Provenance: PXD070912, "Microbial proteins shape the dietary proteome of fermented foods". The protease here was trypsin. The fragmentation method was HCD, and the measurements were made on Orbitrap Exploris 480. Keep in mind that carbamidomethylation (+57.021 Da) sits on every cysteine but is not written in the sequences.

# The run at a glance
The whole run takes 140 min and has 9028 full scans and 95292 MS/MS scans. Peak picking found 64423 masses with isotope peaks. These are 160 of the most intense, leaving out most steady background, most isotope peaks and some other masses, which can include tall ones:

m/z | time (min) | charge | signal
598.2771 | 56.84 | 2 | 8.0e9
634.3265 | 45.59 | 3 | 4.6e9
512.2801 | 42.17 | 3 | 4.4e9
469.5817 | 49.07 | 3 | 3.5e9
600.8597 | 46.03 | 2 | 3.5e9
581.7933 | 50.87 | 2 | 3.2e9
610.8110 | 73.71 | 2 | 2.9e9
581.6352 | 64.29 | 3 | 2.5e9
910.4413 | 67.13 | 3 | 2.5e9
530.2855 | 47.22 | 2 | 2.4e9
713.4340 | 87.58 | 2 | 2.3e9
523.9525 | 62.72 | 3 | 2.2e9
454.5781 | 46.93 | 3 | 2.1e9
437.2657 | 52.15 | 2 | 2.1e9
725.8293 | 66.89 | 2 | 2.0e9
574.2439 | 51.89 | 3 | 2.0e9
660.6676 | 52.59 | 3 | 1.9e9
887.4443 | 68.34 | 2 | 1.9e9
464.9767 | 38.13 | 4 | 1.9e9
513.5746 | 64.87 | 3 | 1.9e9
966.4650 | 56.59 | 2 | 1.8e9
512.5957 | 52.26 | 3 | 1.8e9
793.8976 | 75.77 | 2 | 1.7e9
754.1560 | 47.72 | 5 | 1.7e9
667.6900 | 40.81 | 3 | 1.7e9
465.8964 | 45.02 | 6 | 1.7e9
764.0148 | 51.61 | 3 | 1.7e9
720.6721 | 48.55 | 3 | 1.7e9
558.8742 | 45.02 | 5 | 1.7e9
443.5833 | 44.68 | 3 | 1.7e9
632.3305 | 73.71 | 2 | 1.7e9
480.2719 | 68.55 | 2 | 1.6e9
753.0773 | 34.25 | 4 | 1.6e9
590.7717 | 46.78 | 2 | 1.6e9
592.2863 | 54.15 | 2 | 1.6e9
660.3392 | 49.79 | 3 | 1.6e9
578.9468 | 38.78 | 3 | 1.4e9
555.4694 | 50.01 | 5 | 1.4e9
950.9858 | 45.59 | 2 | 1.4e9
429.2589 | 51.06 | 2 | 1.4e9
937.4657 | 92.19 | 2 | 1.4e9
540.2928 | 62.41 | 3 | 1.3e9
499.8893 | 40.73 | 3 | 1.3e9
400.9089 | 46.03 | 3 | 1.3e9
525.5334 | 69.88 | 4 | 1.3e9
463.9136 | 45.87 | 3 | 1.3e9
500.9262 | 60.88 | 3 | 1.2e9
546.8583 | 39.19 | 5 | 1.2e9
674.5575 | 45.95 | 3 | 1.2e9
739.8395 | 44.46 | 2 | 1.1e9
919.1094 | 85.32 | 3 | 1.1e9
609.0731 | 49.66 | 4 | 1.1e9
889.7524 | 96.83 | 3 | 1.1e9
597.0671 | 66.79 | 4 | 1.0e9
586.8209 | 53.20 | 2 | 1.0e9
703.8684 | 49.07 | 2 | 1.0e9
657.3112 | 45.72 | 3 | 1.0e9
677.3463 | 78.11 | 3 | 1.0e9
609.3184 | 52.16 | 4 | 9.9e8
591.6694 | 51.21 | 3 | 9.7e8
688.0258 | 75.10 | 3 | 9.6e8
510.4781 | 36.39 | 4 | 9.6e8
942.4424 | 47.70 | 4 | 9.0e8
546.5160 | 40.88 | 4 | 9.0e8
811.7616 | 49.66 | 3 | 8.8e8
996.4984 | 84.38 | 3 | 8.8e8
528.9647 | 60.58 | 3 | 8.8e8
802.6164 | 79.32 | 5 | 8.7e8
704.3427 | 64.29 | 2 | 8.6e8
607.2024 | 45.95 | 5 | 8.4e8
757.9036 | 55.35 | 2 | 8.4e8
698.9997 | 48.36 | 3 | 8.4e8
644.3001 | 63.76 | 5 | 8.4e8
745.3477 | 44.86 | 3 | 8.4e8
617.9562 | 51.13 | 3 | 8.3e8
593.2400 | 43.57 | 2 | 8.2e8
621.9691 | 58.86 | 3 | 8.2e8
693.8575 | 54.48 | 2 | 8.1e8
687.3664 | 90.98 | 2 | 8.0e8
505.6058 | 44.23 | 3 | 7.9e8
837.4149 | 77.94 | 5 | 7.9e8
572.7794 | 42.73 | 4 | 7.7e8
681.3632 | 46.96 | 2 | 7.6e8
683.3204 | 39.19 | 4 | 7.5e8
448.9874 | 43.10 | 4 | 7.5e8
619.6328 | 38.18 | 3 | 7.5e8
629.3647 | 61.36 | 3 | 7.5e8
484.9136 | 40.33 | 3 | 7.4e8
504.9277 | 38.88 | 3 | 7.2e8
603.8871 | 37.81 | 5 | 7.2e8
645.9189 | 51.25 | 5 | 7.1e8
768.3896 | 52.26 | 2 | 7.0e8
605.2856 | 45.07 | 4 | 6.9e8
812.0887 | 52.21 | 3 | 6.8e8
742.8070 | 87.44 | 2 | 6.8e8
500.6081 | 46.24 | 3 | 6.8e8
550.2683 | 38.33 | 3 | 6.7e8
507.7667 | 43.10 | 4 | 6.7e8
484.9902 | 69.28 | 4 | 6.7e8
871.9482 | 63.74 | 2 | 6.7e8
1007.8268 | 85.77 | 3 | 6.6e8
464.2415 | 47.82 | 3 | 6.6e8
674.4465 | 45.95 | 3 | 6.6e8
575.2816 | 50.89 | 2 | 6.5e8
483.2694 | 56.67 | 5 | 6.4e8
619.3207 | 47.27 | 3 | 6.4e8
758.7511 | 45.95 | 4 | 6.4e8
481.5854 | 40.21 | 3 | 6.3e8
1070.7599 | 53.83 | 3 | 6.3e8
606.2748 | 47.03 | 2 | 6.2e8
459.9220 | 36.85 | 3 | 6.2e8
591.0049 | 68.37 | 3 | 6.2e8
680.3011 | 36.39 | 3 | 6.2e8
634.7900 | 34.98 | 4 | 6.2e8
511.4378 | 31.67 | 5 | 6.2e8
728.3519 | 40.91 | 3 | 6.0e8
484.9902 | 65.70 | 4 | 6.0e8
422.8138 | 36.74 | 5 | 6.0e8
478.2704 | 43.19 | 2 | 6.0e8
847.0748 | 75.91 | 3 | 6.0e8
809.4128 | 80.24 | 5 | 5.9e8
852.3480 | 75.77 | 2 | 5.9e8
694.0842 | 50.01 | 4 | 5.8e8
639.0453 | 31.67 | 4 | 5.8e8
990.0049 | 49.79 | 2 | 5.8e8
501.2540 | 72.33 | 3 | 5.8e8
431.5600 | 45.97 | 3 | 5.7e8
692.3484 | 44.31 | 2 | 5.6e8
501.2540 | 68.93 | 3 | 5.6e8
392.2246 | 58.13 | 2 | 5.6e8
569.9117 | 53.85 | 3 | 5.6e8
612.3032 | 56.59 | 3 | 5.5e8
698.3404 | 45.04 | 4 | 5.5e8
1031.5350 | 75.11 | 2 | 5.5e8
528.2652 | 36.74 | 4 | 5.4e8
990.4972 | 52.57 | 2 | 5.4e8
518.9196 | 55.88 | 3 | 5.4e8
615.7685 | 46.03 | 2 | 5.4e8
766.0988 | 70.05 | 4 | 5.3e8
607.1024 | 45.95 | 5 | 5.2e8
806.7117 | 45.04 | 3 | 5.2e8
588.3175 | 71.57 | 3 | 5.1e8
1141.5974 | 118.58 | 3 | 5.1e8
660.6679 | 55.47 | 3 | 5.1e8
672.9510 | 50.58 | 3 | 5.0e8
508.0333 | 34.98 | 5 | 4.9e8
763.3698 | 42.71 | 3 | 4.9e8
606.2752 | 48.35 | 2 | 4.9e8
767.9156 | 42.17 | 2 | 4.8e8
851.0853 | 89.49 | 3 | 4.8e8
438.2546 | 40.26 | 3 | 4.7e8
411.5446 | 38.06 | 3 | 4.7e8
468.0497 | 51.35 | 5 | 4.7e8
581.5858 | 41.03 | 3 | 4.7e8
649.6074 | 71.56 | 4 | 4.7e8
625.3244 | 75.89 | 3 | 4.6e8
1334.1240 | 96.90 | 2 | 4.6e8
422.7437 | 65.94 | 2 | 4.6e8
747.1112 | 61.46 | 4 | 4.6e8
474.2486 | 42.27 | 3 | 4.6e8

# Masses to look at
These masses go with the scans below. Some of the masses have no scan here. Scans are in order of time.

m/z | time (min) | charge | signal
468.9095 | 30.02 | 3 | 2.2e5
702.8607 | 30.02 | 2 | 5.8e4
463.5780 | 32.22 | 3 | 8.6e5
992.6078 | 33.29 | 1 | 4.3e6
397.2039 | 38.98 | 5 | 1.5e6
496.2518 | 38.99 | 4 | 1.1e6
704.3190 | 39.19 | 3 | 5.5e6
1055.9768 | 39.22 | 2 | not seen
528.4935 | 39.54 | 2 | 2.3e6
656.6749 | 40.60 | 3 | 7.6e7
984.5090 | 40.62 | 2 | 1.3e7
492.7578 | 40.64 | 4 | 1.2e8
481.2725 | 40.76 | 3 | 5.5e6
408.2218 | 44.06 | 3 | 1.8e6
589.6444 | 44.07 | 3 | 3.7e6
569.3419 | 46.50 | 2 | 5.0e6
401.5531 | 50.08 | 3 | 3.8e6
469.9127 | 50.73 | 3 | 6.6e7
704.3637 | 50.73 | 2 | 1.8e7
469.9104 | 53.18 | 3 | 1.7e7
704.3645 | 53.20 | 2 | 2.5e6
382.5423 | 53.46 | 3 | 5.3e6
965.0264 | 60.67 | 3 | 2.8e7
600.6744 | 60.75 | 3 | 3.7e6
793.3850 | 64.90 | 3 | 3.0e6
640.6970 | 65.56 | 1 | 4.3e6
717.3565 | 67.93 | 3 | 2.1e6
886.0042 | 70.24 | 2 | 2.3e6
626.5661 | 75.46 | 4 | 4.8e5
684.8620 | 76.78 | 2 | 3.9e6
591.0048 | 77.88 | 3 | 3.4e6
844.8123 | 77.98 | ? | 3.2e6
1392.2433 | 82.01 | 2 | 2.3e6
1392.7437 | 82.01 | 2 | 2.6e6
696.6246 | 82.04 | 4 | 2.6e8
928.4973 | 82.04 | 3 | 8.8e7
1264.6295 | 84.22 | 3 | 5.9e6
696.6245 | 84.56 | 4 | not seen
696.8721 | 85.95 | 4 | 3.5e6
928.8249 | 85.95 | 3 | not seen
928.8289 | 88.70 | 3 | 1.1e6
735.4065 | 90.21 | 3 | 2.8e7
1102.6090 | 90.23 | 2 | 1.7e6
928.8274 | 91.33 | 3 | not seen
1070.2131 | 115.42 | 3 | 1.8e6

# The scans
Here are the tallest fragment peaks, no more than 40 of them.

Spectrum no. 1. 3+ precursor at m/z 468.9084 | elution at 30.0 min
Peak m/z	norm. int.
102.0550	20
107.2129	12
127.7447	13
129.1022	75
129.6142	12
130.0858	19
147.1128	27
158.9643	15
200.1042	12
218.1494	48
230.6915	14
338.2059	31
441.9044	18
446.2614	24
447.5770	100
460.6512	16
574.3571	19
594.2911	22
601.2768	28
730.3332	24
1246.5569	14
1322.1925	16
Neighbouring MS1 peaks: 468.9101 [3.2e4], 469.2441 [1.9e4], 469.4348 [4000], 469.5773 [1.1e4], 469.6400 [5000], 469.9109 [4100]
Candidate: ARPM(ox)EETKVEAK
ID confidence: 99%
Fragment matches: 102.0550 immonium E; 129.1022 y1-H2O; 130.0858 y1-NH3; 147.1128 y1; 218.1494 y2; 338.2059 y6^2+; 446.2614 y4; 447.5770 precursor-CH4SO^3+; 574.3571 y5; 594.2911 b10^2+; 601.2768 b5

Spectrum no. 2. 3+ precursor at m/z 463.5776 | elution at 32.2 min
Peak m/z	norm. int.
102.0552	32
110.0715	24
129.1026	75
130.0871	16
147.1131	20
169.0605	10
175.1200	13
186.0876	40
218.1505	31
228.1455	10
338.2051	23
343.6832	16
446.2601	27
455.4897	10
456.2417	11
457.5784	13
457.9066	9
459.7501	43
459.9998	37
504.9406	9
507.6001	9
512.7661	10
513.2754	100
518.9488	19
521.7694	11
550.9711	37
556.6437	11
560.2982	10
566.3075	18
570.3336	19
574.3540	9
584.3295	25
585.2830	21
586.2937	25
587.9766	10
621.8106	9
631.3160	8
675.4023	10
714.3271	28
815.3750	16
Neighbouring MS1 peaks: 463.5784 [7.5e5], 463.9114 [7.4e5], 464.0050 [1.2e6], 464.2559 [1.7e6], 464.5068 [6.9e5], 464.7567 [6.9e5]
Against scan 1, this peptide measures about 15.99 Da lighter. The peaks in common include that scan's y1, y2, y4, y5 and y6^2+. Moved by the same mass, divided by the ion's charge: scan 1's b5 to 585.2830, b10^2+ to 586.2937.
Candidate: ARPMEETKVEAK
ID confidence: 99%
Fragment matches: 102.0552 immonium E; 129.1026 y1-H2O; 130.0871 y1-NH3; 147.1131 y1; 218.1505 y2; 228.1455 b2; 338.2051 y6^2+; 446.2601 y4; 456.2417 b4; 457.5784 precursor-H2O^3+; 457.9066 precursor-NH3^3+; 512.7661 b9-H2O^2+; 521.7694 b9^2+; 574.3540 y5; 585.2830 b5; 586.2937 b10^2+; 621.8106 b11^2+; 675.4023 y6; 714.3271 b6; 815.3750 b7

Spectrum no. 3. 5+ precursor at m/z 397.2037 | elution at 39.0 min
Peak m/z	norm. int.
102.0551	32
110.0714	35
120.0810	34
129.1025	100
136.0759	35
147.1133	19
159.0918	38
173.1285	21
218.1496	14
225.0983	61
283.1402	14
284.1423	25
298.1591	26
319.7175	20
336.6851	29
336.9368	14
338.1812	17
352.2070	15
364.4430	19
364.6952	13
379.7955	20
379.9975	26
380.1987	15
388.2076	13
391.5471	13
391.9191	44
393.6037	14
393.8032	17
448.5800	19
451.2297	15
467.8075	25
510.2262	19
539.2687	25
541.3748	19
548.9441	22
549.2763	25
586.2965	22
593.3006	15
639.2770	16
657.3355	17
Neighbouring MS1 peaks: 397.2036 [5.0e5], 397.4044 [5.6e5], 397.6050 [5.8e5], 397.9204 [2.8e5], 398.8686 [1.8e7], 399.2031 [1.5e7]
Candidate: SHLGN(deam)EWKKPFAGSSHAK
ID confidence: 95%
Fragment matches: 102.0551 immonium E; 110.0714 immonium H; 120.0810 immonium F; 129.1025 y1-H2O; 147.1133 y1; 159.0918 immonium W; 218.1496 y2; 225.0983 b2; 338.1812 b3; 379.7955 y17^5+; 379.9975 y17^5+ isotope; 380.1987 y17^5+ 2nd isotope; 393.6037 precursor-H2O^5+; 393.8032 precursor-NH3^5+; 448.5800 y12^3+; 451.2297 y9^2+; 510.2262 b5; 548.9441 y15^3+; 549.2763 y15^3+ isotope; 586.2965 y6; 639.2770 b6; 657.3355 y7

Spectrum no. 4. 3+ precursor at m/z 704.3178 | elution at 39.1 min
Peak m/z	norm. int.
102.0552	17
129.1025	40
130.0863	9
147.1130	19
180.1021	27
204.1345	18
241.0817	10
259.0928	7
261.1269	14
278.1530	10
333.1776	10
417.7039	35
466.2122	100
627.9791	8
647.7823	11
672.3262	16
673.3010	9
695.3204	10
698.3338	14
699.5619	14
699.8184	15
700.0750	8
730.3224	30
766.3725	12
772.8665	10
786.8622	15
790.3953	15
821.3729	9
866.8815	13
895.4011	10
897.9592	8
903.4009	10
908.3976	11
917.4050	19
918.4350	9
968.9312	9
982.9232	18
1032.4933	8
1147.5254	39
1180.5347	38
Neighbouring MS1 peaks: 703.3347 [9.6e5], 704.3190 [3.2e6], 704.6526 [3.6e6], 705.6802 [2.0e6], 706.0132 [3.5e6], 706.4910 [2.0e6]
Candidate: GRGCQTRN(deam)GVEENICTMK
ID confidence: 90%
Fragment matches: 102.0552 immonium E; 129.1025 y1-H2O; 130.0863 y1-NH3; 147.1130 y1; 241.0817 int. EE-H2O; 259.0928 int. EE; 261.1269 y2-NH3; 278.1530 y2; 466.2122 b8^2+; 673.3010 b12^2+; 730.3224 b13^2+; 786.8622 b14^2+; 866.8815 b15^2+; 895.4011 y7; 908.3976 b16-H2O^2+; 917.4050 b16^2+; 982.9232 b17^2+; 1180.5347 y10

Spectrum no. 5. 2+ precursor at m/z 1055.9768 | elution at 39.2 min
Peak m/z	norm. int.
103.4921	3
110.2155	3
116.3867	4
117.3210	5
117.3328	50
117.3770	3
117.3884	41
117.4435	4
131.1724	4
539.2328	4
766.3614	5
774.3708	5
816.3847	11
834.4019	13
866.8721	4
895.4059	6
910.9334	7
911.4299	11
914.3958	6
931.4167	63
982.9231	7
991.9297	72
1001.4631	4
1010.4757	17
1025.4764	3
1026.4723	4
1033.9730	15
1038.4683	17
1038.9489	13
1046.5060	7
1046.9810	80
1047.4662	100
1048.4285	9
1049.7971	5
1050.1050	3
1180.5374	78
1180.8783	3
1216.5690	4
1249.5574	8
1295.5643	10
Same neutral mass as scan 4, at another charge and at about the same time. Shared peaks include scan 4's b15^2+, b17^2+, y7 and y10.
Candidate: GRGCQTRN(deam)GVEENICTMK
ID confidence: 90%
Fragment matches: 539.2328 y4; 766.3614 y6; 816.3847 b7; 866.8721 b15^2+; 895.4059 y7; 914.3958 b8-NH3; 931.4167 b8; 982.9231 b17^2+; 1046.9810 precursor-H2O^2+; 1047.4662 precursor-NH3^2+; 1180.5374 y10; 1295.5643 y11

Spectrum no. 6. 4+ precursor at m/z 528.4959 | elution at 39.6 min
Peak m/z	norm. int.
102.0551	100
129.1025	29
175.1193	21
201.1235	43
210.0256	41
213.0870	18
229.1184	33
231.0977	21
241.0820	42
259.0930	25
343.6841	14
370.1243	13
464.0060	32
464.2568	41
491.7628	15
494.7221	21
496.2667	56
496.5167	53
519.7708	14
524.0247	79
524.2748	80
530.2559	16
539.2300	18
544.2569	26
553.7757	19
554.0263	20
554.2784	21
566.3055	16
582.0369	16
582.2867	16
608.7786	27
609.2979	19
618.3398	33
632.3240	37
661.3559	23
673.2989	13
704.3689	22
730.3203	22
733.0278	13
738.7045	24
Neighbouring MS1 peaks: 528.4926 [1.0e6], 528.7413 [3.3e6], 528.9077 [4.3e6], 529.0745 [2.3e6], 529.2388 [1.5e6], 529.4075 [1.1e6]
Candidate: GRGCQTRN(deam)GVEENICTMK
ID confidence: 80%
Not ruled out: GRGCQ(deam)TRNGVEENICTMK (confidence 5%)
Localization is not certain.
Fragment matches, taking the likeliest candidate: 102.0551 immonium E; 129.1025 y1-H2O; 494.7221 b9^2+; 539.2300 y4; 544.2569 b10^2+; 608.7786 b11^2+; 673.2989 b12^2+; 730.3203 b13^2+

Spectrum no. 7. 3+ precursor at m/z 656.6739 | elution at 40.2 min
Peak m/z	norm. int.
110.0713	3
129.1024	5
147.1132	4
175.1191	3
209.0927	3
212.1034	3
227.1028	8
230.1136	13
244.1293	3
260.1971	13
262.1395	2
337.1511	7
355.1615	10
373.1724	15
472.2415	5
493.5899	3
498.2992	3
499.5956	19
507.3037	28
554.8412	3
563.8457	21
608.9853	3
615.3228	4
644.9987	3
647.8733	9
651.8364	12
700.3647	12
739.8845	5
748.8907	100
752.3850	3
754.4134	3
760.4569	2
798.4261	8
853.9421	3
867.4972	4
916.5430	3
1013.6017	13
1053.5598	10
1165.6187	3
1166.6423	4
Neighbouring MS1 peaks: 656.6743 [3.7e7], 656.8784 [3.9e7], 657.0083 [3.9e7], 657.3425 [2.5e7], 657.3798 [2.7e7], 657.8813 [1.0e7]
Candidate: (ac)-TTQVPPHSVQVHTTTHR
ID confidence: 99%
Fragment matches: 110.0713 immonium H; 175.1191 y1; 212.1034 int. TQ-H2O; 227.1028 b2-H2O; 230.1136 int. TQ; 355.1615 b3-H2O; 373.1724 b3; 472.2415 b4; 608.9853 y16^3+; 615.3228 y5; 651.8364 y11^2+; 700.3647 y12^2+; 739.8845 y13-H2O^2+; 748.8907 y13^2+; 752.3850 y6; 798.4261 y14^2+; 853.9421 y15-NH3^2+; 1165.6187 y10

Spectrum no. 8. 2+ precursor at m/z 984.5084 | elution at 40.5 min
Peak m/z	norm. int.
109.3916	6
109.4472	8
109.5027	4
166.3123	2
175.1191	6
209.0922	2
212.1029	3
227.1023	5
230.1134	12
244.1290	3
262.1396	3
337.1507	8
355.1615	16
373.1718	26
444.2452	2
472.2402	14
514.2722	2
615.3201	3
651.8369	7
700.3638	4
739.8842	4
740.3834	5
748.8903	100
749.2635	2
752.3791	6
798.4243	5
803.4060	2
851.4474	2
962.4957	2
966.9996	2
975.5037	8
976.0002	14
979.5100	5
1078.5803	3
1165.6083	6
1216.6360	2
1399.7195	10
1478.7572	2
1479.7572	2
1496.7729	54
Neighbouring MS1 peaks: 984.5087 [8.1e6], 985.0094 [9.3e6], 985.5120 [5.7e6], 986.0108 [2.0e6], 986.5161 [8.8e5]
The same neutral mass as scan 7, at another charge and at about the same time. The peaks in common include that scan's y1, y5, y6, y10, y11^2+, y12^2+, y13^2+ and y14^2+.
Candidate: (ac)-TTQVPPHSVQVHTTTHR
ID confidence: 99%
Fragment matches: 175.1191 y1; 212.1029 int. TQ-H2O; 227.1023 b2-H2O; 230.1134 int. TQ; 355.1615 b3-H2O; 373.1718 b3; 444.2452 a4; 472.2402 b4; 514.2722 y4; 615.3201 y5; 651.8369 y11^2+; 700.3638 y12^2+; 739.8842 y13-H2O^2+; 740.3834 y13-NH3^2+; 748.8903 y13^2+; 752.3791 y6; 798.4243 y14^2+; 803.4060 b7; 851.4474 y7; 975.5037 precursor-H2O^2+; 976.0002 precursor-NH3^2+; 979.5100 y8; 1078.5803 y9; 1165.6083 y10; 1216.6360 b11; 1399.7195 y12; 1478.7572 y13-H2O; 1479.7572 y13-NH3; 1496.7729 y13

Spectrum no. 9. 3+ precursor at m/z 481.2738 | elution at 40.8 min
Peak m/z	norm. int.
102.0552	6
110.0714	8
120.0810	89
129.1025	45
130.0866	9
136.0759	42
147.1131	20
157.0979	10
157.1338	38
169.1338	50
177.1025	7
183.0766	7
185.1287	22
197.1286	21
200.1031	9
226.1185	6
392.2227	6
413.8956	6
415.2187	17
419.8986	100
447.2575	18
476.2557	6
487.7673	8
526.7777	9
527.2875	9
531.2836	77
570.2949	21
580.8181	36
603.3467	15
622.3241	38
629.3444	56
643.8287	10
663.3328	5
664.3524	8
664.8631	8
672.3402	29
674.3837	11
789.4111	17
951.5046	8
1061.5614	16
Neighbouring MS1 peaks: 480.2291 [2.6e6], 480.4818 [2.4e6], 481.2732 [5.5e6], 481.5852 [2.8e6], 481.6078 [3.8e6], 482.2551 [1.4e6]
Candidate: LAPVSGKDAGVGSGVK
ID confidence: 99%
Fragment matches: 129.1025 y1-H2O; 130.0866 y1-NH3; 147.1131 y1; 157.1338 a2; 185.1287 b2; 419.8986 y14^3+; 447.2575 y5; 487.7673 y11^2+; 531.2836 y12^2+; 580.8181 y13^2+; 603.3467 y7; 629.3444 y14^2+; 664.8631 y15^2+; 674.3837 y8; 789.4111 y9; 1061.5614 y12

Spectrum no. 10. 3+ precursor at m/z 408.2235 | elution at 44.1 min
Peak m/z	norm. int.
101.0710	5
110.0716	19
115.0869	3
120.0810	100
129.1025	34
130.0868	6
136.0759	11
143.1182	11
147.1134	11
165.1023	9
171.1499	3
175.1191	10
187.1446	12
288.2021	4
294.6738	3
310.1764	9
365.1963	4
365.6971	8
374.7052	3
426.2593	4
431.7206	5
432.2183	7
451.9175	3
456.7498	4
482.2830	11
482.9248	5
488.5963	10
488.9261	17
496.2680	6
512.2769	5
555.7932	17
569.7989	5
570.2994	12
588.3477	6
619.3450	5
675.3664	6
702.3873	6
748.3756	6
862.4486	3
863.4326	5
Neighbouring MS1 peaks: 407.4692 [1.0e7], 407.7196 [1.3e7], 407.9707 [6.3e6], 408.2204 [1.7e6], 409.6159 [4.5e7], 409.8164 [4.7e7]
Candidate: no peptide assigned

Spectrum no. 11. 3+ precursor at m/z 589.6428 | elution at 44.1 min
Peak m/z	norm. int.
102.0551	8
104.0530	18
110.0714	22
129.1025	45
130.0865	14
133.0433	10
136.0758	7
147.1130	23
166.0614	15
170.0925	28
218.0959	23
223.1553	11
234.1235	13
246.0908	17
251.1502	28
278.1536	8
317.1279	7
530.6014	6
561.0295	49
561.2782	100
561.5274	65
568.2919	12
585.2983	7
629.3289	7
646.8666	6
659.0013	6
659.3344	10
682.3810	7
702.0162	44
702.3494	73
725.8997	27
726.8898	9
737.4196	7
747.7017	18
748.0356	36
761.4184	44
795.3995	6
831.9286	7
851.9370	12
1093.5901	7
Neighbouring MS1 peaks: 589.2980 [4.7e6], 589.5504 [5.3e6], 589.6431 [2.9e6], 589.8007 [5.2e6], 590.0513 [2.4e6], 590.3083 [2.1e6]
Candidate: NMASAAKEQVDIYKAK
ID confidence: 90%
Fragment matches: 102.0551 immonium E; 104.0530 immonium M; 129.1025 y1-H2O; 130.0865 y1-NH3; 136.0758 immonium Y; 147.1130 y1; 218.0959 a2; 246.0908 b2; 317.1279 b3; 646.8666 y11^2+; 682.3810 y12^2+; 725.8997 y13^2+; 737.4196 y6; 761.4184 y14^2+; 1093.5901 y9

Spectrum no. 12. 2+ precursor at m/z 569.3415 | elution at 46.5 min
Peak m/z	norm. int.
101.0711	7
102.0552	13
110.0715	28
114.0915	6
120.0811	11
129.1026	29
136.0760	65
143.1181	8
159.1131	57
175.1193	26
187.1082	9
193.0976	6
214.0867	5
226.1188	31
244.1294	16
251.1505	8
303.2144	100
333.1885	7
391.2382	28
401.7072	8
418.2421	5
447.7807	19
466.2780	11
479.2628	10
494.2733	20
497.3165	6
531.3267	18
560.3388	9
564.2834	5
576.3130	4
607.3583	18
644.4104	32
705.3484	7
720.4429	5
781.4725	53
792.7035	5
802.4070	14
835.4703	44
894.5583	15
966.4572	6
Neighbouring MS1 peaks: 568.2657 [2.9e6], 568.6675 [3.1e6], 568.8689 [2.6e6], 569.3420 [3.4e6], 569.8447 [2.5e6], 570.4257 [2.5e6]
Candidate: GSVLHILDKR
ID confidence: 99%
Fragment matches: 110.0715 immonium H; 159.1131 int. SV-CO; 175.1193 y1; 187.1082 int. SV; 226.1188 b3-H2O; 244.1294 b3; 251.1505 int. LH; 303.2144 y2; 391.2382 y6^2+; 418.2421 y3; 447.7807 y7^2+; 466.2780 a5; 479.2628 int. HILD; 494.2733 b5; 497.3165 y8^2+; 531.3267 y4; 560.3388 precursor-H2O^2+; 607.3583 b6; 644.4104 y5; 720.4429 b7; 781.4725 y6; 835.4703 b8; 894.5583 y7

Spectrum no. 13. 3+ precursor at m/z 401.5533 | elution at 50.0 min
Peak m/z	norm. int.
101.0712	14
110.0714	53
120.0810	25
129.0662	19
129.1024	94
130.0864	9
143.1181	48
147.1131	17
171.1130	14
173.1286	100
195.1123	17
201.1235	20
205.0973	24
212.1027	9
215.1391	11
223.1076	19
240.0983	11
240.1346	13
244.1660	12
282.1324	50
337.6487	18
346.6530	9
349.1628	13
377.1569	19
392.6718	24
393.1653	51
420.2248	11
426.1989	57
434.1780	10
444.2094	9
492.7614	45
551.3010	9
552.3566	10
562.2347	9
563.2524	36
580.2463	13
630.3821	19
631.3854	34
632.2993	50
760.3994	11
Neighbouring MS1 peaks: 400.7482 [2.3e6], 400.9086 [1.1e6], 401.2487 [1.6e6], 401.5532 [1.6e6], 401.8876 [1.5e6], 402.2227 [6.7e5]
Candidate: TVELKPDWSK
ID confidence: 99%
Fragment matches: 129.1024 y1-H2O; 130.0864 y1-NH3; 147.1131 y1; 173.1286 a2; 201.1235 b2; 420.2248 y3; 492.7614 y8-H2O^2+; 551.3010 y9^2+; 632.2993 y5; 760.3994 y6

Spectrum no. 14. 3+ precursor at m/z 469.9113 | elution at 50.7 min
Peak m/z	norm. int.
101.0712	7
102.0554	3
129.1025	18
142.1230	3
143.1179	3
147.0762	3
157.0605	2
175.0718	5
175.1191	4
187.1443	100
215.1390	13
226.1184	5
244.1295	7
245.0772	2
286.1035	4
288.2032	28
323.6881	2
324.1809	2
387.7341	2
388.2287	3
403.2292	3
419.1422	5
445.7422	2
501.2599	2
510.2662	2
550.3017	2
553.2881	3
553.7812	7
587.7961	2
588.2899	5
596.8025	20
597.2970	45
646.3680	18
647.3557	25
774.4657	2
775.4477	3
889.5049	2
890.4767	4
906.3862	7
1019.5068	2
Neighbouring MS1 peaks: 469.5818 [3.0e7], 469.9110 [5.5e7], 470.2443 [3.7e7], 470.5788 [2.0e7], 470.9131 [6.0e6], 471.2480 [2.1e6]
Candidate: TISSEDKPFN(deam)LR
ID confidence: 99%
Fragment matches: 102.0554 immonium E; 147.0762 int. SS-CO; 157.0605 int. SS-H2O; 175.0718 int. SS; 175.1191 y1; 187.1443 a2; 215.1390 b2; 244.1295 int. DK; 245.0772 int. ED; 288.2032 y2; 324.1809 y5^2+; 388.2287 y6^2+; 403.2292 y3; 419.1422 int. SSED; 445.7422 y7^2+; 501.2599 y8-H2O^2+; 510.2662 y8^2+; 550.3017 y4; 553.7812 y9^2+; 588.2899 y10-H2O^2+; 597.2970 y10^2+; 647.3557 y5; 775.4477 y6; 890.4767 y7; 1019.5068 y8

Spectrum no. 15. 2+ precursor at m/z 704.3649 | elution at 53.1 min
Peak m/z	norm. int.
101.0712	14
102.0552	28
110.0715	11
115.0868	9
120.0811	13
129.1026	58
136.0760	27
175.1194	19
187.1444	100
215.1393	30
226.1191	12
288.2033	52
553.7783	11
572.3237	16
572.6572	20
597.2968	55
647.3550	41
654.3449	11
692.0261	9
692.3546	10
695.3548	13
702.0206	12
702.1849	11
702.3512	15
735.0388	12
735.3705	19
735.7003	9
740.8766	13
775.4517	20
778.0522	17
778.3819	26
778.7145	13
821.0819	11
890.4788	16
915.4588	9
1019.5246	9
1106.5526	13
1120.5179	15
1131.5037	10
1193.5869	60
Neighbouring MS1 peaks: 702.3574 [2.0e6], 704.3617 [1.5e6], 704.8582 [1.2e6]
The same neutral mass as scan 14, at another charge, but 2 min later. The peaks in common include that scan's y1, y2, y5, y6, y7, y8, y9^2+ and y10^2+.
Candidate: TISSEDKPFN(deam)LR
ID confidence: 99%
Fragment matches: 102.0552 immonium E; 120.0811 immonium F; 175.1194 y1; 187.1444 a2; 215.1393 b2; 288.2033 y2; 553.7783 y9^2+; 597.2968 y10^2+; 647.3550 y5; 695.3548 precursor-H2O^2+; 775.4517 y6; 890.4788 y7; 1019.5246 y8; 1106.5526 y9; 1120.5179 b10; 1193.5869 y10

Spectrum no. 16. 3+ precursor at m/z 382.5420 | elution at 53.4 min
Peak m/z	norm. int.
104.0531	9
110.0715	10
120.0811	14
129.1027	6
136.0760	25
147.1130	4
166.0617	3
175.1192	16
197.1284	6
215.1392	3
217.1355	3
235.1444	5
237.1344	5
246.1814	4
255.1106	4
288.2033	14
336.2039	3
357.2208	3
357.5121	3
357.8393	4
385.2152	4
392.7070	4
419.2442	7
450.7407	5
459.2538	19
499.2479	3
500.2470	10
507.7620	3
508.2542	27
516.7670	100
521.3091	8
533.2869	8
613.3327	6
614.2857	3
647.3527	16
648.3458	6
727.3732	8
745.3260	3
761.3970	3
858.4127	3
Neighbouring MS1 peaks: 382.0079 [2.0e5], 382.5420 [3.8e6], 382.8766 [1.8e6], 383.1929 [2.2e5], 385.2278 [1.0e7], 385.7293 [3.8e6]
Candidate: IDRLDNMLR
ID confidence: 99%
Fragment matches: 104.0531 immonium M; 175.1192 y1; 288.2033 y2; 357.2208 a3; 385.2152 b3; 419.2442 y3; 450.7407 y7-NH3^2+; 459.2538 y7^2+; 500.2470 int. DRLD; 507.7620 y8-H2O^2+; 508.2542 y8-NH3^2+; 516.7670 y8^2+; 533.2869 y4; 613.3327 b5; 727.3732 b6; 761.3970 y6; 858.4127 b7

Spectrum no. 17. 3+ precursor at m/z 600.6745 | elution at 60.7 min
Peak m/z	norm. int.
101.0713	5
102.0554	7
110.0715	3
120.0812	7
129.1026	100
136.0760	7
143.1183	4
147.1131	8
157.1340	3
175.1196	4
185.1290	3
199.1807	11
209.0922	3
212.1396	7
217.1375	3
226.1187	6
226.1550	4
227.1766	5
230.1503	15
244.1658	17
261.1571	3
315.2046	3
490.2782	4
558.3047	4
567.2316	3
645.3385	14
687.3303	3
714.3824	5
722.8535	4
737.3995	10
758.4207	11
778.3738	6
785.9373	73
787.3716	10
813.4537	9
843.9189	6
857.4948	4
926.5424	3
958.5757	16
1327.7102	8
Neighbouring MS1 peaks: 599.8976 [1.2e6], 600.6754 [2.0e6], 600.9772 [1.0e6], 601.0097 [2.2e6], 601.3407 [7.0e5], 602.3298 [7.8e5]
Candidate: TKPPKVEYVISGWAPK
ID confidence: 99%
Fragment matches: 102.0554 immonium E; 129.1026 y1-H2O; 136.0760 immonium Y; 147.1131 y1; 212.1396 b2-H2O; 226.1550 y2-H2O; 230.1503 b2; 244.1658 y2; 315.2046 y3; 558.3047 y5; 645.3385 y6; 714.3824 int. PPKVEY; 758.4207 y7; 785.9373 y14^2+; 857.4948 y8

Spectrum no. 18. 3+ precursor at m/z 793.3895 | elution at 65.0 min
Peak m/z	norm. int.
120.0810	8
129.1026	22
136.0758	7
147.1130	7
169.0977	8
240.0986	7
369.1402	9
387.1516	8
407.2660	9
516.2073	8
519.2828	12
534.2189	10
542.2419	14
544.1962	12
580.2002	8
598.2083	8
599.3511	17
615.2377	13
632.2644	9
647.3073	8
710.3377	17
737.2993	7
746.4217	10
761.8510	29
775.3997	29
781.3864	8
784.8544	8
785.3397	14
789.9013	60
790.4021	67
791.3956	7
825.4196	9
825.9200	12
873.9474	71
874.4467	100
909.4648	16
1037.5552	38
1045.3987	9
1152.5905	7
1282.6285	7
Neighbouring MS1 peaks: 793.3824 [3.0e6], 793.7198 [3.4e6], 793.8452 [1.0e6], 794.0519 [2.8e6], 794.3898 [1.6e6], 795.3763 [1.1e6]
Candidate: GSSTNNAPAPSIEDPGHFPNLGAK
ID confidence: 90%
Fragment matches: 120.0810 immonium F; 129.1026 y1-H2O; 147.1130 y1; 169.0977 int. AP; 519.2828 y10^2+; 544.1962 b6-NH3; 599.3511 y6; 615.2377 b7-NH3; 632.2644 b7; 746.4217 y7; 781.3864 y15-NH3^2+; 789.9013 y15^2+; 790.4021 y15^2+ isotope; 825.4196 y16^2+; 825.9200 y16^2+ isotope; 873.9474 y17^2+; 874.4467 y17^2+ isotope; 909.4648 y18^2+; 1037.5552 y10; 1152.5905 y11

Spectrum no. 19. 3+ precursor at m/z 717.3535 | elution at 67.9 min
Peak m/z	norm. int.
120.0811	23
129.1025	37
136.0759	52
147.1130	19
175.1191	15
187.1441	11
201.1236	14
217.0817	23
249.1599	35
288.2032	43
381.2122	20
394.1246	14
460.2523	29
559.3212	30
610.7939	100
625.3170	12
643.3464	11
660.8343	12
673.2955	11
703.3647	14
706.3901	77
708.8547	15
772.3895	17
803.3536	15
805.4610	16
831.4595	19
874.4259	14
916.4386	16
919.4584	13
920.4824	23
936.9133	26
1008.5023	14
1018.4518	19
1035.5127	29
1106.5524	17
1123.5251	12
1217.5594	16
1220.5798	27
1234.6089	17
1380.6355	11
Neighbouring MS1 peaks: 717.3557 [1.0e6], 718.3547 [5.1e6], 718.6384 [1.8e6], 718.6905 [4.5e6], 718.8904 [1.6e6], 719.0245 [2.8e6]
Candidate: TDESKQNIGAADDVFVGDIR
ID confidence: 99%
Fragment matches: 120.0811 immonium F; 175.1191 y1; 217.0817 b2; 288.2032 y2; 460.2523 y4; 559.3212 y5; 673.2955 b13^2+; 706.3901 y6; 803.3536 b7; 805.4610 y7; 916.4386 b8; 920.4824 y8; 1035.5127 y9; 1106.5524 y10; 1234.6089 y12

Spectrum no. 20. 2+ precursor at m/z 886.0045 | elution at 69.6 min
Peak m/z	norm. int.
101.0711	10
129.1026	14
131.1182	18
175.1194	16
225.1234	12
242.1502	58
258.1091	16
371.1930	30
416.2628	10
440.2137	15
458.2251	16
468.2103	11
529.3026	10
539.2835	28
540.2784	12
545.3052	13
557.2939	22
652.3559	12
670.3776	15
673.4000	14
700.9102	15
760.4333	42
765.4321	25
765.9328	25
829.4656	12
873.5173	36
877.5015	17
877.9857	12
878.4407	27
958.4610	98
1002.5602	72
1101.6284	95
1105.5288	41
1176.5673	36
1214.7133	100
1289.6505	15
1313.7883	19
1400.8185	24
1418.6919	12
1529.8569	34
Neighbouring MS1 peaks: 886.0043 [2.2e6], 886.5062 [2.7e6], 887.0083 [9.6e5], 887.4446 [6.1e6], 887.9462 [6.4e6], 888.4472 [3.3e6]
Candidate: LQESVIVEISKEQIR
ID confidence: 99%
Fragment matches: 101.0711 immonium Q; 175.1194 y1; 225.1234 b2-NH3; 242.1502 b2; 258.1091 int. QE; 371.1930 b3; 416.2628 y3; 440.2137 b4-H2O; 458.2251 b4; 529.3026 a5; 539.2835 b5-H2O; 545.3052 y4; 557.2939 b5; 670.3776 b6; 673.4000 y5; 700.9102 y12^2+; 760.4333 y6; 765.4321 y13^2+; 765.9328 y13^2+ isotope; 829.4656 y14^2+; 873.5173 y7; 1002.5602 y8; 1101.6284 y9; 1214.7133 y10; 1313.7883 y11; 1400.8185 y12; 1529.8569 y13

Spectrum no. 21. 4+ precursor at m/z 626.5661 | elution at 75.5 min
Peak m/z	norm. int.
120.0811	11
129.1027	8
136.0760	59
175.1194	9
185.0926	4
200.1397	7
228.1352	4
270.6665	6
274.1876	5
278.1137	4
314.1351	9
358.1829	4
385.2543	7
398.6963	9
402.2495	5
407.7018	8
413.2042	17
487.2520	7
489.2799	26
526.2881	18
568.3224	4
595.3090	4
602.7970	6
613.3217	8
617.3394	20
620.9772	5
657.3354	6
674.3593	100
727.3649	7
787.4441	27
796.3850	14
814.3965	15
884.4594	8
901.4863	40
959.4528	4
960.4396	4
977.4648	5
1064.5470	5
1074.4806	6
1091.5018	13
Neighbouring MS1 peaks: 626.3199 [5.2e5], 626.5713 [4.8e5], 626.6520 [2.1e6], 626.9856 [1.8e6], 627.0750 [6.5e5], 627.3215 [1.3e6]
Candidate: unassigned

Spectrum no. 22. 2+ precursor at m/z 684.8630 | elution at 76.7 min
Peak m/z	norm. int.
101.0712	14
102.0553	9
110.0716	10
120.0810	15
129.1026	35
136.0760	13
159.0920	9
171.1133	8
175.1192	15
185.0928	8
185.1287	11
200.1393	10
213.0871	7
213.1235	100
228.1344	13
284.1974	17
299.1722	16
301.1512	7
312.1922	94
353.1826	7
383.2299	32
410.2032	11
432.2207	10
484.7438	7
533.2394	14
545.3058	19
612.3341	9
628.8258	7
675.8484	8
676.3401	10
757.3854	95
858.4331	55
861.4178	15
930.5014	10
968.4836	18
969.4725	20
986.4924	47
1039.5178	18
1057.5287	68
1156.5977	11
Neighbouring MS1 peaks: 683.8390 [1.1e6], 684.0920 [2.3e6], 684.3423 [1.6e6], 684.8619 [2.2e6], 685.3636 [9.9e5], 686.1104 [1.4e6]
Candidate: (ac)-AVVAQTPDIAGER
ID confidence: 99%
Fragment matches: 101.0712 immonium Q; 102.0553 immonium E; 171.1133 int. VA; 175.1192 y1; 185.0928 int. PD-CO; 185.1287 a2; 213.0871 int. PD; 213.1235 b2; 284.1974 a3; 299.1722 int. VAQ; 301.1512 int. AQT; 312.1922 b3; 383.2299 b4; 432.2207 y4; 484.7438 y9-H2O^2+; 545.3058 y5; 612.3341 b6; 757.3854 y7; 858.4331 y8; 968.4836 y9-H2O; 969.4725 y9-NH3; 986.4924 y9; 1039.5178 y10-H2O; 1057.5287 y10; 1156.5977 y11

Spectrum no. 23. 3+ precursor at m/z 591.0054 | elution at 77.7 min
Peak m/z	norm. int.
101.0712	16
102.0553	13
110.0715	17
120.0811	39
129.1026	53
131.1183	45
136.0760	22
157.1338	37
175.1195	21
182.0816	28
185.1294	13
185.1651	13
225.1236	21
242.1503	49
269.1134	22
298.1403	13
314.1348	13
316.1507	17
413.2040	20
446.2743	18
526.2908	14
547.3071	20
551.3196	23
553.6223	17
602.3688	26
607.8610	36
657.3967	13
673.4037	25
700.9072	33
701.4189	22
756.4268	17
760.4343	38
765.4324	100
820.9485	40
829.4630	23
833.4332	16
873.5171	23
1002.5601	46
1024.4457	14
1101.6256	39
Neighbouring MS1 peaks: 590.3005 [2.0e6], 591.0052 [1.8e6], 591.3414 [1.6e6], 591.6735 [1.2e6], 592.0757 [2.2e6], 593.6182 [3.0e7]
Same neutral mass as scan 20, in a different charge state, but 8 min later. The peaks in common include scan 20's y5, y6, y7, y8, y9, y12^2+, y13^2+ and y14^2+.
Candidate: LQESVIVEISKEQIR
ID confidence: 99%
Fragment matches: 101.0712 immonium Q; 102.0553 immonium E; 175.1195 y1; 225.1236 b2-NH3; 242.1503 b2; 298.1403 int. ESV-H2O; 316.1507 int. ESV; 551.3196 y9^2+; 607.8610 y10^2+; 657.3967 y11^2+; 673.4037 y5; 700.9072 y12^2+; 756.4268 y13-H2O^2+; 760.4343 y6; 765.4324 y13^2+; 820.9485 y14-NH3^2+; 829.4630 y14^2+; 873.5171 y7; 1002.5601 y8; 1101.6256 y9

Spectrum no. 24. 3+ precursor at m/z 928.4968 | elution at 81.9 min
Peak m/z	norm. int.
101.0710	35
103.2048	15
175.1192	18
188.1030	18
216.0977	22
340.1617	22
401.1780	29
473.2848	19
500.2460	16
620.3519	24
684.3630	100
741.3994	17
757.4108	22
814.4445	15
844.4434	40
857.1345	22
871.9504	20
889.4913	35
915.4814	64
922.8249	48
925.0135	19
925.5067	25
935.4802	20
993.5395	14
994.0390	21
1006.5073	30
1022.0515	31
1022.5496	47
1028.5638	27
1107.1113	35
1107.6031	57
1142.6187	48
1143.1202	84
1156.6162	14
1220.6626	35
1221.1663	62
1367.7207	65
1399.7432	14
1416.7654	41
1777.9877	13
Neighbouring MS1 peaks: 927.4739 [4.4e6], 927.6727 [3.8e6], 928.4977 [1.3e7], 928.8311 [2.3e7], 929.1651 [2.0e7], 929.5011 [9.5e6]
Candidate: NTQGVAGLGHAPISLPNQLASHFGLQR
ID confidence: 99%
Fragment matches: 101.0710 immonium Q; 175.1192 y1; 188.1030 a2; 216.0977 b2; 340.1617 int. PNQ; 401.1780 b4; 473.2848 y4; 500.2460 b5; 620.3519 y5; 684.3630 y12^2+; 741.3994 b8; 757.4108 y6; 844.4434 y7; 889.4913 y16^2+; 915.4814 y8; 922.8249 precursor-NH3^3+; 925.0135 y17^2+; 935.4802 b10; 993.5395 y18^2+; 994.0390 y18^2+ isotope; 1006.5073 b11; 1022.0515 y19^2+; 1022.5496 y19^2+ isotope; 1028.5638 y9; 1107.1113 y21^2+; 1107.6031 y21^2+ isotope; 1142.6187 y22^2+; 1143.1202 y22^2+ isotope; 1156.6162 y10; 1220.6626 y24^2+; 1221.1663 y24^2+ isotope; 1367.7207 y12; 1399.7432 b15-NH3; 1416.7654 b15; 1777.9877 y16

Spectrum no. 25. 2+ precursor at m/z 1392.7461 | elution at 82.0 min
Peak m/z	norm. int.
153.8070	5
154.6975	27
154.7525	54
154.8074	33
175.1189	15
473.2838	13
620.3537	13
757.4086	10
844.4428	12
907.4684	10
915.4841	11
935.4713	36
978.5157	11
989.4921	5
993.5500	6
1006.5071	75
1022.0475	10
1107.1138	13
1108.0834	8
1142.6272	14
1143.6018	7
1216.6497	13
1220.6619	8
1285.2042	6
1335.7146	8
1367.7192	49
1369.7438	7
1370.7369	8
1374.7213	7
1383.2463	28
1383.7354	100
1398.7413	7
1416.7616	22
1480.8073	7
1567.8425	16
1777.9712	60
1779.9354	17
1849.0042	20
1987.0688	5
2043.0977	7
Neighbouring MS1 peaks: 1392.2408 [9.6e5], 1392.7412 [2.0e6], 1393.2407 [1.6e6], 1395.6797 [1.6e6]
Candidate: NTQGVAGLGHAPISLPNQLASHFGLQR at M+1
ID confidence: 99%
Fragment matches: 175.1189 y1; 473.2838 y4; 620.3537 y5; 757.4086 y6; 844.4428 y7; 915.4841 y8; 935.4713 b10; 978.5157 a11; 989.4921 b11-NH3; 993.5500 y18^2+; 1006.5071 b11; 1022.0475 y19^2+; 1107.1138 y21^2+; 1142.6272 y22^2+; 1216.6497 b13; 1220.6619 y24^2+; 1367.7192 y12; 1383.2463 precursor-H2O^2+; 1383.7354 precursor-NH3^2+; 1398.7413 b15-H2O; 1416.7616 b15; 1480.8073 y13; 1567.8425 y14; 1777.9712 y16; 1849.0042 y17; 2043.0977 y19

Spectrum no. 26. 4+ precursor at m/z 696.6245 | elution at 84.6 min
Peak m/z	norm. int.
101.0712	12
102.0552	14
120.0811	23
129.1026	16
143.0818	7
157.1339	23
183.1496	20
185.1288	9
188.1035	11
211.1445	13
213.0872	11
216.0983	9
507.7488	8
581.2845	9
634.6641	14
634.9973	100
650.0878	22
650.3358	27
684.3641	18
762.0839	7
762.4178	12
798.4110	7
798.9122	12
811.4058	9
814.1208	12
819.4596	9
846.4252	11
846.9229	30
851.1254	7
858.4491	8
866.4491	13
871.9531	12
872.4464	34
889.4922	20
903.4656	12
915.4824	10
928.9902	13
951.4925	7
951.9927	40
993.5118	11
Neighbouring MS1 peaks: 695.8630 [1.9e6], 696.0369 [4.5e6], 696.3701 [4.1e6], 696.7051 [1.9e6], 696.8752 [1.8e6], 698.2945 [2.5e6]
The same neutral mass as scan 24, in a different charge state, but 3 min later. Shared peaks include that scan's b2, y8, y12^2+ and y16^2+.
Candidate: NTQGVAGLGHAPISLPNQLASHFGLQR
ID confidence: 90%
Fragment matches: 101.0712 immonium Q; 120.0811 immonium F; 188.1035 a2; 216.0983 b2; 684.3641 y12^2+; 762.0839 y22^3+; 762.4178 y22^3+ isotope; 798.4110 b9; 814.1208 y24^3+; 889.4922 y16^2+; 915.4824 y8

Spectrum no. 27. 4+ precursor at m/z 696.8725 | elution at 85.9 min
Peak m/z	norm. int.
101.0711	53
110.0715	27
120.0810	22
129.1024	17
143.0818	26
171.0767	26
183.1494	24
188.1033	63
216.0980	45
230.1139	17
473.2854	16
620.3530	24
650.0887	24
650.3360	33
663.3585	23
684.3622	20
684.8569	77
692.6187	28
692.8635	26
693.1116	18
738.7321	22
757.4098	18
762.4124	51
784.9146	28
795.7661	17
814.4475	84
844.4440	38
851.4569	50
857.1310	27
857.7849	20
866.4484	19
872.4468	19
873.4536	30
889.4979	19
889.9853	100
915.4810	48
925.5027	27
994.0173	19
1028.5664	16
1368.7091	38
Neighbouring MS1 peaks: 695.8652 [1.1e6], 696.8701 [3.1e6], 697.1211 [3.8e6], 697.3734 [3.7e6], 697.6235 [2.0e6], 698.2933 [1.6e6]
Relative to scan 26, the neutral mass is about 0.99 Da heavier. Shared peaks include scan 26's b2 and y8. Moved by the same mass, divided by the ion's charge: that scan's y12^2+ to 684.8569, y16^2+ to 889.9853, y22^3+ to 762.4124, y24^3+ to 814.4475.
Candidate: NTQGVAGLGHAPISLPN(deam)QLASHFGLQR
ID confidence: 75%
Not ruled out: NTQGVAGLGHAPISLPNQ(deam)LASHFGLQR (confidence 25%)
Localization is not certain.
Fragment matches, taking the likeliest candidate: 101.0711 immonium Q; 110.0715 immonium H; 120.0810 immonium F; 188.1033 a2; 216.0980 b2; 230.1139 int. TQ; 473.2854 y4; 620.3530 y5; 684.8569 y12^2+; 692.6187 precursor-NH3^4+; 692.8635 precursor-NH3^4+ isotope; 693.1116 precursor-NH3^4+ 2nd isotope; 738.7321 y21^3+; 757.4098 y6; 762.4124 y22^3+; 784.9146 y14^2+; 814.4475 y24^3+; 844.4440 y7; 857.1310 y25^3+; 889.9853 y16^2+; 915.4810 y8; 925.5027 y17^2+; 1028.5664 y9; 1368.7091 y12

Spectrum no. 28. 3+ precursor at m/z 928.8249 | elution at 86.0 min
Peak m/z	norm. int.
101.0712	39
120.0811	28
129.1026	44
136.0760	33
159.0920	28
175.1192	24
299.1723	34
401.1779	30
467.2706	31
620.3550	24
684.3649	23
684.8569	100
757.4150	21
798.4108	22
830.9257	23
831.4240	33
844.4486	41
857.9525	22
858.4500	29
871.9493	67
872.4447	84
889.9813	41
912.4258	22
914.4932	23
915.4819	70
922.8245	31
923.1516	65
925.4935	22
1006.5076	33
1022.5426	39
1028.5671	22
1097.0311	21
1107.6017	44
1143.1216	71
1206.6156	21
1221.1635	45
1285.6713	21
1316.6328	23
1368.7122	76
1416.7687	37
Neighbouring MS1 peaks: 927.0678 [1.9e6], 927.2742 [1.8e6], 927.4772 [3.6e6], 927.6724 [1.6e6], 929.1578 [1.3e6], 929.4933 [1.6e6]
Compared with scan 26, this peptide measures about 0.98 Da heavier. Recurring here: scan 26's b9 and y8. Shifted by that mass, divided by the ion's charge: that scan's y12^2+ to 684.8569, y16^2+ to 889.9813.
Candidate: NTQGVAGLGHAPISLPN(deam)QLASHFGLQR
ID confidence: 60%
Not ruled out: NTQGVAGLGHAPISLPNQ(deam)LASHFGLQR (confidence 35%)
Localization is not certain.
Fragment matches, taking the likeliest candidate: 101.0712 immonium Q; 120.0811 immonium F; 175.1192 y1; 299.1723 int. GLQ; 401.1779 b4; 620.3550 y5; 684.8569 y12^2+; 757.4150 y6; 798.4108 b9; 844.4486 y7; 889.9813 y16^2+; 915.4819 y8; 922.8245 precursor-H2O^3+; 923.1516 precursor-NH3^3+; 925.4935 y17^2+; 1006.5076 b11; 1022.5426 y19^2+; 1028.5671 y9; 1107.6017 y21^2+; 1143.1216 y22^2+; 1221.1635 y24^2+; 1285.6713 b14-H2O; 1368.7122 y12; 1416.7687 b15

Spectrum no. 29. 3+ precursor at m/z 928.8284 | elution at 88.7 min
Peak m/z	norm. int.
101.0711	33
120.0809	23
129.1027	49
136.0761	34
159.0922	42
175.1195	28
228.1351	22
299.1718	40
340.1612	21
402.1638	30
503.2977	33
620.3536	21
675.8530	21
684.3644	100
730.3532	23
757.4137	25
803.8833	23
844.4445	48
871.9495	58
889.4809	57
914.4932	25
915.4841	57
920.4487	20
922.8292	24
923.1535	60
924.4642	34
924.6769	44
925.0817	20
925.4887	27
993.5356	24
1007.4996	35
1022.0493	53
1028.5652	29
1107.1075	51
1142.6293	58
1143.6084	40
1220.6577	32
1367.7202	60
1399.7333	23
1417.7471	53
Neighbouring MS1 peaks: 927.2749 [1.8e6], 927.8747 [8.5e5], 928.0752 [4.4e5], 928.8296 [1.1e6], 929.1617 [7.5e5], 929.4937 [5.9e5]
Relative to scan 26, this peptide measures about 0.99 Da heavier. Shared peaks include that scan's y8, y12^2+ and y16^2+.
Candidate: N(deam)TQGVAGLGHAPISLPNQLASHFGLQR
ID confidence: 85%
Not ruled out: NTQ(deam)GVAGLGHAPISLPNQLASHFGLQR (confidence 10%)
Localization is not certain.
Fragment matches, taking the likeliest candidate: 101.0711 immonium Q; 120.0809 immonium F; 175.1195 y1; 228.1351 int. GVA; 299.1718 int. GLQ; 340.1612 int. PNQ; 402.1638 b4; 620.3536 y5; 675.8530 y12-NH3^2+; 684.3644 y12^2+; 757.4137 y6; 844.4445 y7; 889.4809 y16^2+; 915.4841 y8; 922.8292 precursor-H2O^3+; 923.1535 precursor-NH3^3+; 993.5356 y18^2+; 1007.4996 b11; 1022.0493 y19^2+; 1028.5652 y9; 1107.1075 y21^2+; 1142.6293 y22^2+; 1220.6577 y24^2+; 1367.7202 y12; 1399.7333 b15-H2O; 1417.7471 b15

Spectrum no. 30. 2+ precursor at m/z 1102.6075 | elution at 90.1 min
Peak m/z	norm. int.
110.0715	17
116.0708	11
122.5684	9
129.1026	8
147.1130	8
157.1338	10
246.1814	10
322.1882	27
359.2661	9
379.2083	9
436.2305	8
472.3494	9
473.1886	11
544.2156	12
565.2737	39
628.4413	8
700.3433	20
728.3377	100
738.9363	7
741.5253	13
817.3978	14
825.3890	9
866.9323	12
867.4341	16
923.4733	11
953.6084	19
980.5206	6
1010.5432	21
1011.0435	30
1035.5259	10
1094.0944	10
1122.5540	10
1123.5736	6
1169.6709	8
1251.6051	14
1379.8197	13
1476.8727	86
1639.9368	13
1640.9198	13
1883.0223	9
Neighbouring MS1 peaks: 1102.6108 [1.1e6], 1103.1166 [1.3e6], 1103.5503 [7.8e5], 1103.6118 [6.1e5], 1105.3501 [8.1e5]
Candidate: ALHGGEYPPLSEPDIGVLLVK
ID confidence: 99%
Fragment matches: 110.0715 immonium H; 129.1026 y1-H2O; 147.1130 y1; 157.1338 a2; 246.1814 y2; 322.1882 b3; 359.2661 y3; 379.2083 b4; 436.2305 b5; 472.3494 y4; 565.2737 b6; 628.4413 y6; 700.3433 a7; 728.3377 b7; 738.9363 y14^2+; 741.5253 y7; 817.3978 b16^2+; 825.3890 b8; 866.9323 b17^2+; 867.4341 b17^2+ isotope; 923.4733 b18^2+; 953.6084 y9; 1010.5432 y19^2+; 1011.0435 y19^2+ isotope; 1035.5259 b10; 1094.0944 precursor-NH3^2+; 1122.5540 b11; 1169.6709 y11; 1251.6051 b12; 1379.8197 y13; 1476.8727 y14; 1639.9368 y15; 1883.0223 y18

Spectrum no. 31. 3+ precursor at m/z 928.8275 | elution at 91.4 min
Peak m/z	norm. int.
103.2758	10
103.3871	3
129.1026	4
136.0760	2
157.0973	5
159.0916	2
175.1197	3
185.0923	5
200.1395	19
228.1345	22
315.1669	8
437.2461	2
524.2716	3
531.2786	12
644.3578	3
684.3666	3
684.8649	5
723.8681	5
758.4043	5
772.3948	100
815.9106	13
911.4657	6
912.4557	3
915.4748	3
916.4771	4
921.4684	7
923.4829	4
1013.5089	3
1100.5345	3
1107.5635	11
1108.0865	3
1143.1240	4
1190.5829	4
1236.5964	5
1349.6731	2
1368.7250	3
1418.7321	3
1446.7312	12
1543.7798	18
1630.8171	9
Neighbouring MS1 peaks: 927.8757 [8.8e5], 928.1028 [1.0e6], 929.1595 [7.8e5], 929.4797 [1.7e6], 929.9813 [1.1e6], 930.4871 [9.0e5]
Candidate: NTQGVAGLGHAPISLPNQLASHFGLQ(deam)R
ID confidence: 45%
Fragment matches: 175.1197 y1; 684.8649 y12^2+; 758.4043 y6; 916.4771 y8; 1143.1240 y22^2+; 1368.7250 y12

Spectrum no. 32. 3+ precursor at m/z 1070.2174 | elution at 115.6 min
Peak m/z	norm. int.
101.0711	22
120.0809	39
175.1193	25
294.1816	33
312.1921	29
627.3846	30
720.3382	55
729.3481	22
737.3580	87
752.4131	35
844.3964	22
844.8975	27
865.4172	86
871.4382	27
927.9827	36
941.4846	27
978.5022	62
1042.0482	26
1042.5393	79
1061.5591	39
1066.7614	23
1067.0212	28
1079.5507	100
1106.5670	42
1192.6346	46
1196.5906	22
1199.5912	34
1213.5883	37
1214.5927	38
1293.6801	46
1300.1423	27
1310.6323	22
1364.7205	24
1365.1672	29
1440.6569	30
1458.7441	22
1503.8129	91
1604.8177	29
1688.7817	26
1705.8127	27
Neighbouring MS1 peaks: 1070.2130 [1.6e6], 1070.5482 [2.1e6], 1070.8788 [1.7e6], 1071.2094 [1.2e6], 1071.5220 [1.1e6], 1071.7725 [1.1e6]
Candidate: QFQNQDIFHDLAFTPLTITLQGEYNVR
ID confidence: 90%
Fragment matches: 101.0711 a1; 120.0809 immonium F; 175.1193 y1; 294.1816 int. TPL-H2O; 312.1921 int. TPL; 720.3382 y6-NH3; 729.3481 b12^2+; 737.3580 y6; 752.4131 y13^2+; 844.3964 b14-H2O^2+; 844.8975 b14-NH3^2+; 865.4172 y7; 978.5022 y8; 1079.5507 y9; 1192.6346 y10; 1293.6801 y11; 1440.6569 b12-NH3; 1458.7441 y25-NH3^2+; 1503.8129 y13; 1604.8177 precursor^2+; 1688.7817 b14-NH3; 1705.8127 b14

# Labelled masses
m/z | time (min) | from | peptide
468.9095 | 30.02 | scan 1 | ARPM(ox)EETKVEAK
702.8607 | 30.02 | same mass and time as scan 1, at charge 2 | ARPM(ox)EETKVEAK
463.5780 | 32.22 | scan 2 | ARPMEETKVEAK
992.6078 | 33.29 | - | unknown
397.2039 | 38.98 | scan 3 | SHLGN(deam)EWKKPFAGSSHAK
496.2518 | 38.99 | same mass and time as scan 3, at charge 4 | SHLGN(deam)EWKKPFAGSSHAK
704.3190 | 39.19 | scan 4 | GRGCQTRN(deam)GVEENICTMK
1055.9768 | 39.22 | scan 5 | GRGCQTRN(deam)GVEENICTMK
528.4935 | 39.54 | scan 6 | GRGCQTRN(deam)GVEENICTMK (site uncertain)
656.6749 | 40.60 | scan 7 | (ac)-TTQVPPHSVQVHTTTHR
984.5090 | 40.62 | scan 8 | (ac)-TTQVPPHSVQVHTTTHR
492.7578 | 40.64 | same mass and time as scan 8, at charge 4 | (ac)-TTQVPPHSVQVHTTTHR
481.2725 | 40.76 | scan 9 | LAPVSGKDAGVGSGVK
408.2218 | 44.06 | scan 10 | unknown
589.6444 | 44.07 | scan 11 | NMASAAKEQVDIYKAK
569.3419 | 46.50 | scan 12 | GSVLHILDKR
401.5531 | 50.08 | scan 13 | TVELKPDWSK
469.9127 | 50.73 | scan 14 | TISSEDKPFN(deam)LR
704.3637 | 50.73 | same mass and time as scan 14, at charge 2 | TISSEDKPFN(deam)LR
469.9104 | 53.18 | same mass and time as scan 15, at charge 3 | TISSEDKPFN(deam)LR
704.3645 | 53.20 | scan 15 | TISSEDKPFN(deam)LR
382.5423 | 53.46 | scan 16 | IDRLDNMLR
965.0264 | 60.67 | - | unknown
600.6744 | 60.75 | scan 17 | TKPPKVEYVISGWAPK
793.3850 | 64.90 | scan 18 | GSSTNNAPAPSIEDPGHFPNLGAK
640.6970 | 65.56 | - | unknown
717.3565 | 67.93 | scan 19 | TDESKQNIGAADDVFVGDIR
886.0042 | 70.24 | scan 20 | LQESVIVEISKEQIR
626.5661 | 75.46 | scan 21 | unknown
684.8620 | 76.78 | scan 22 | (ac)-AVVAQTPDIAGER
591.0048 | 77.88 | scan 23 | LQESVIVEISKEQIR
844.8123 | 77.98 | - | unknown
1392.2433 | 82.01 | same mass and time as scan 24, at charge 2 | NTQGVAGLGHAPISLPNQLASHFGLQR
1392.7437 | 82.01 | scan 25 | NTQGVAGLGHAPISLPNQLASHFGLQR at M+1
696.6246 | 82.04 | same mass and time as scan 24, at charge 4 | NTQGVAGLGHAPISLPNQLASHFGLQR
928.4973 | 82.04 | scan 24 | NTQGVAGLGHAPISLPNQLASHFGLQR
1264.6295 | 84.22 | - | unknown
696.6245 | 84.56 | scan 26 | NTQGVAGLGHAPISLPNQLASHFGLQR
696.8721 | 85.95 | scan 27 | NTQGVAGLGHAPISLPN(deam)QLASHFGLQR (site uncertain)
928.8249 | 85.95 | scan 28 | NTQGVAGLGHAPISLPN(deam)QLASHFGLQR (site uncertain)
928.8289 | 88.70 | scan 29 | N(deam)TQGVAGLGHAPISLPNQLASHFGLQR (site uncertain)
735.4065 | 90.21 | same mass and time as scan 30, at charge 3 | ALHGGEYPPLSEPDIGVLLVK
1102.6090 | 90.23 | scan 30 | ALHGGEYPPLSEPDIGVLLVK
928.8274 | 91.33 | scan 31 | NTQGVAGLGHAPISLPNQLASHFGLQ(deam)R (only a guess)
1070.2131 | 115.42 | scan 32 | QFQNQDIFHDLAFTPLTITLQGEYNVR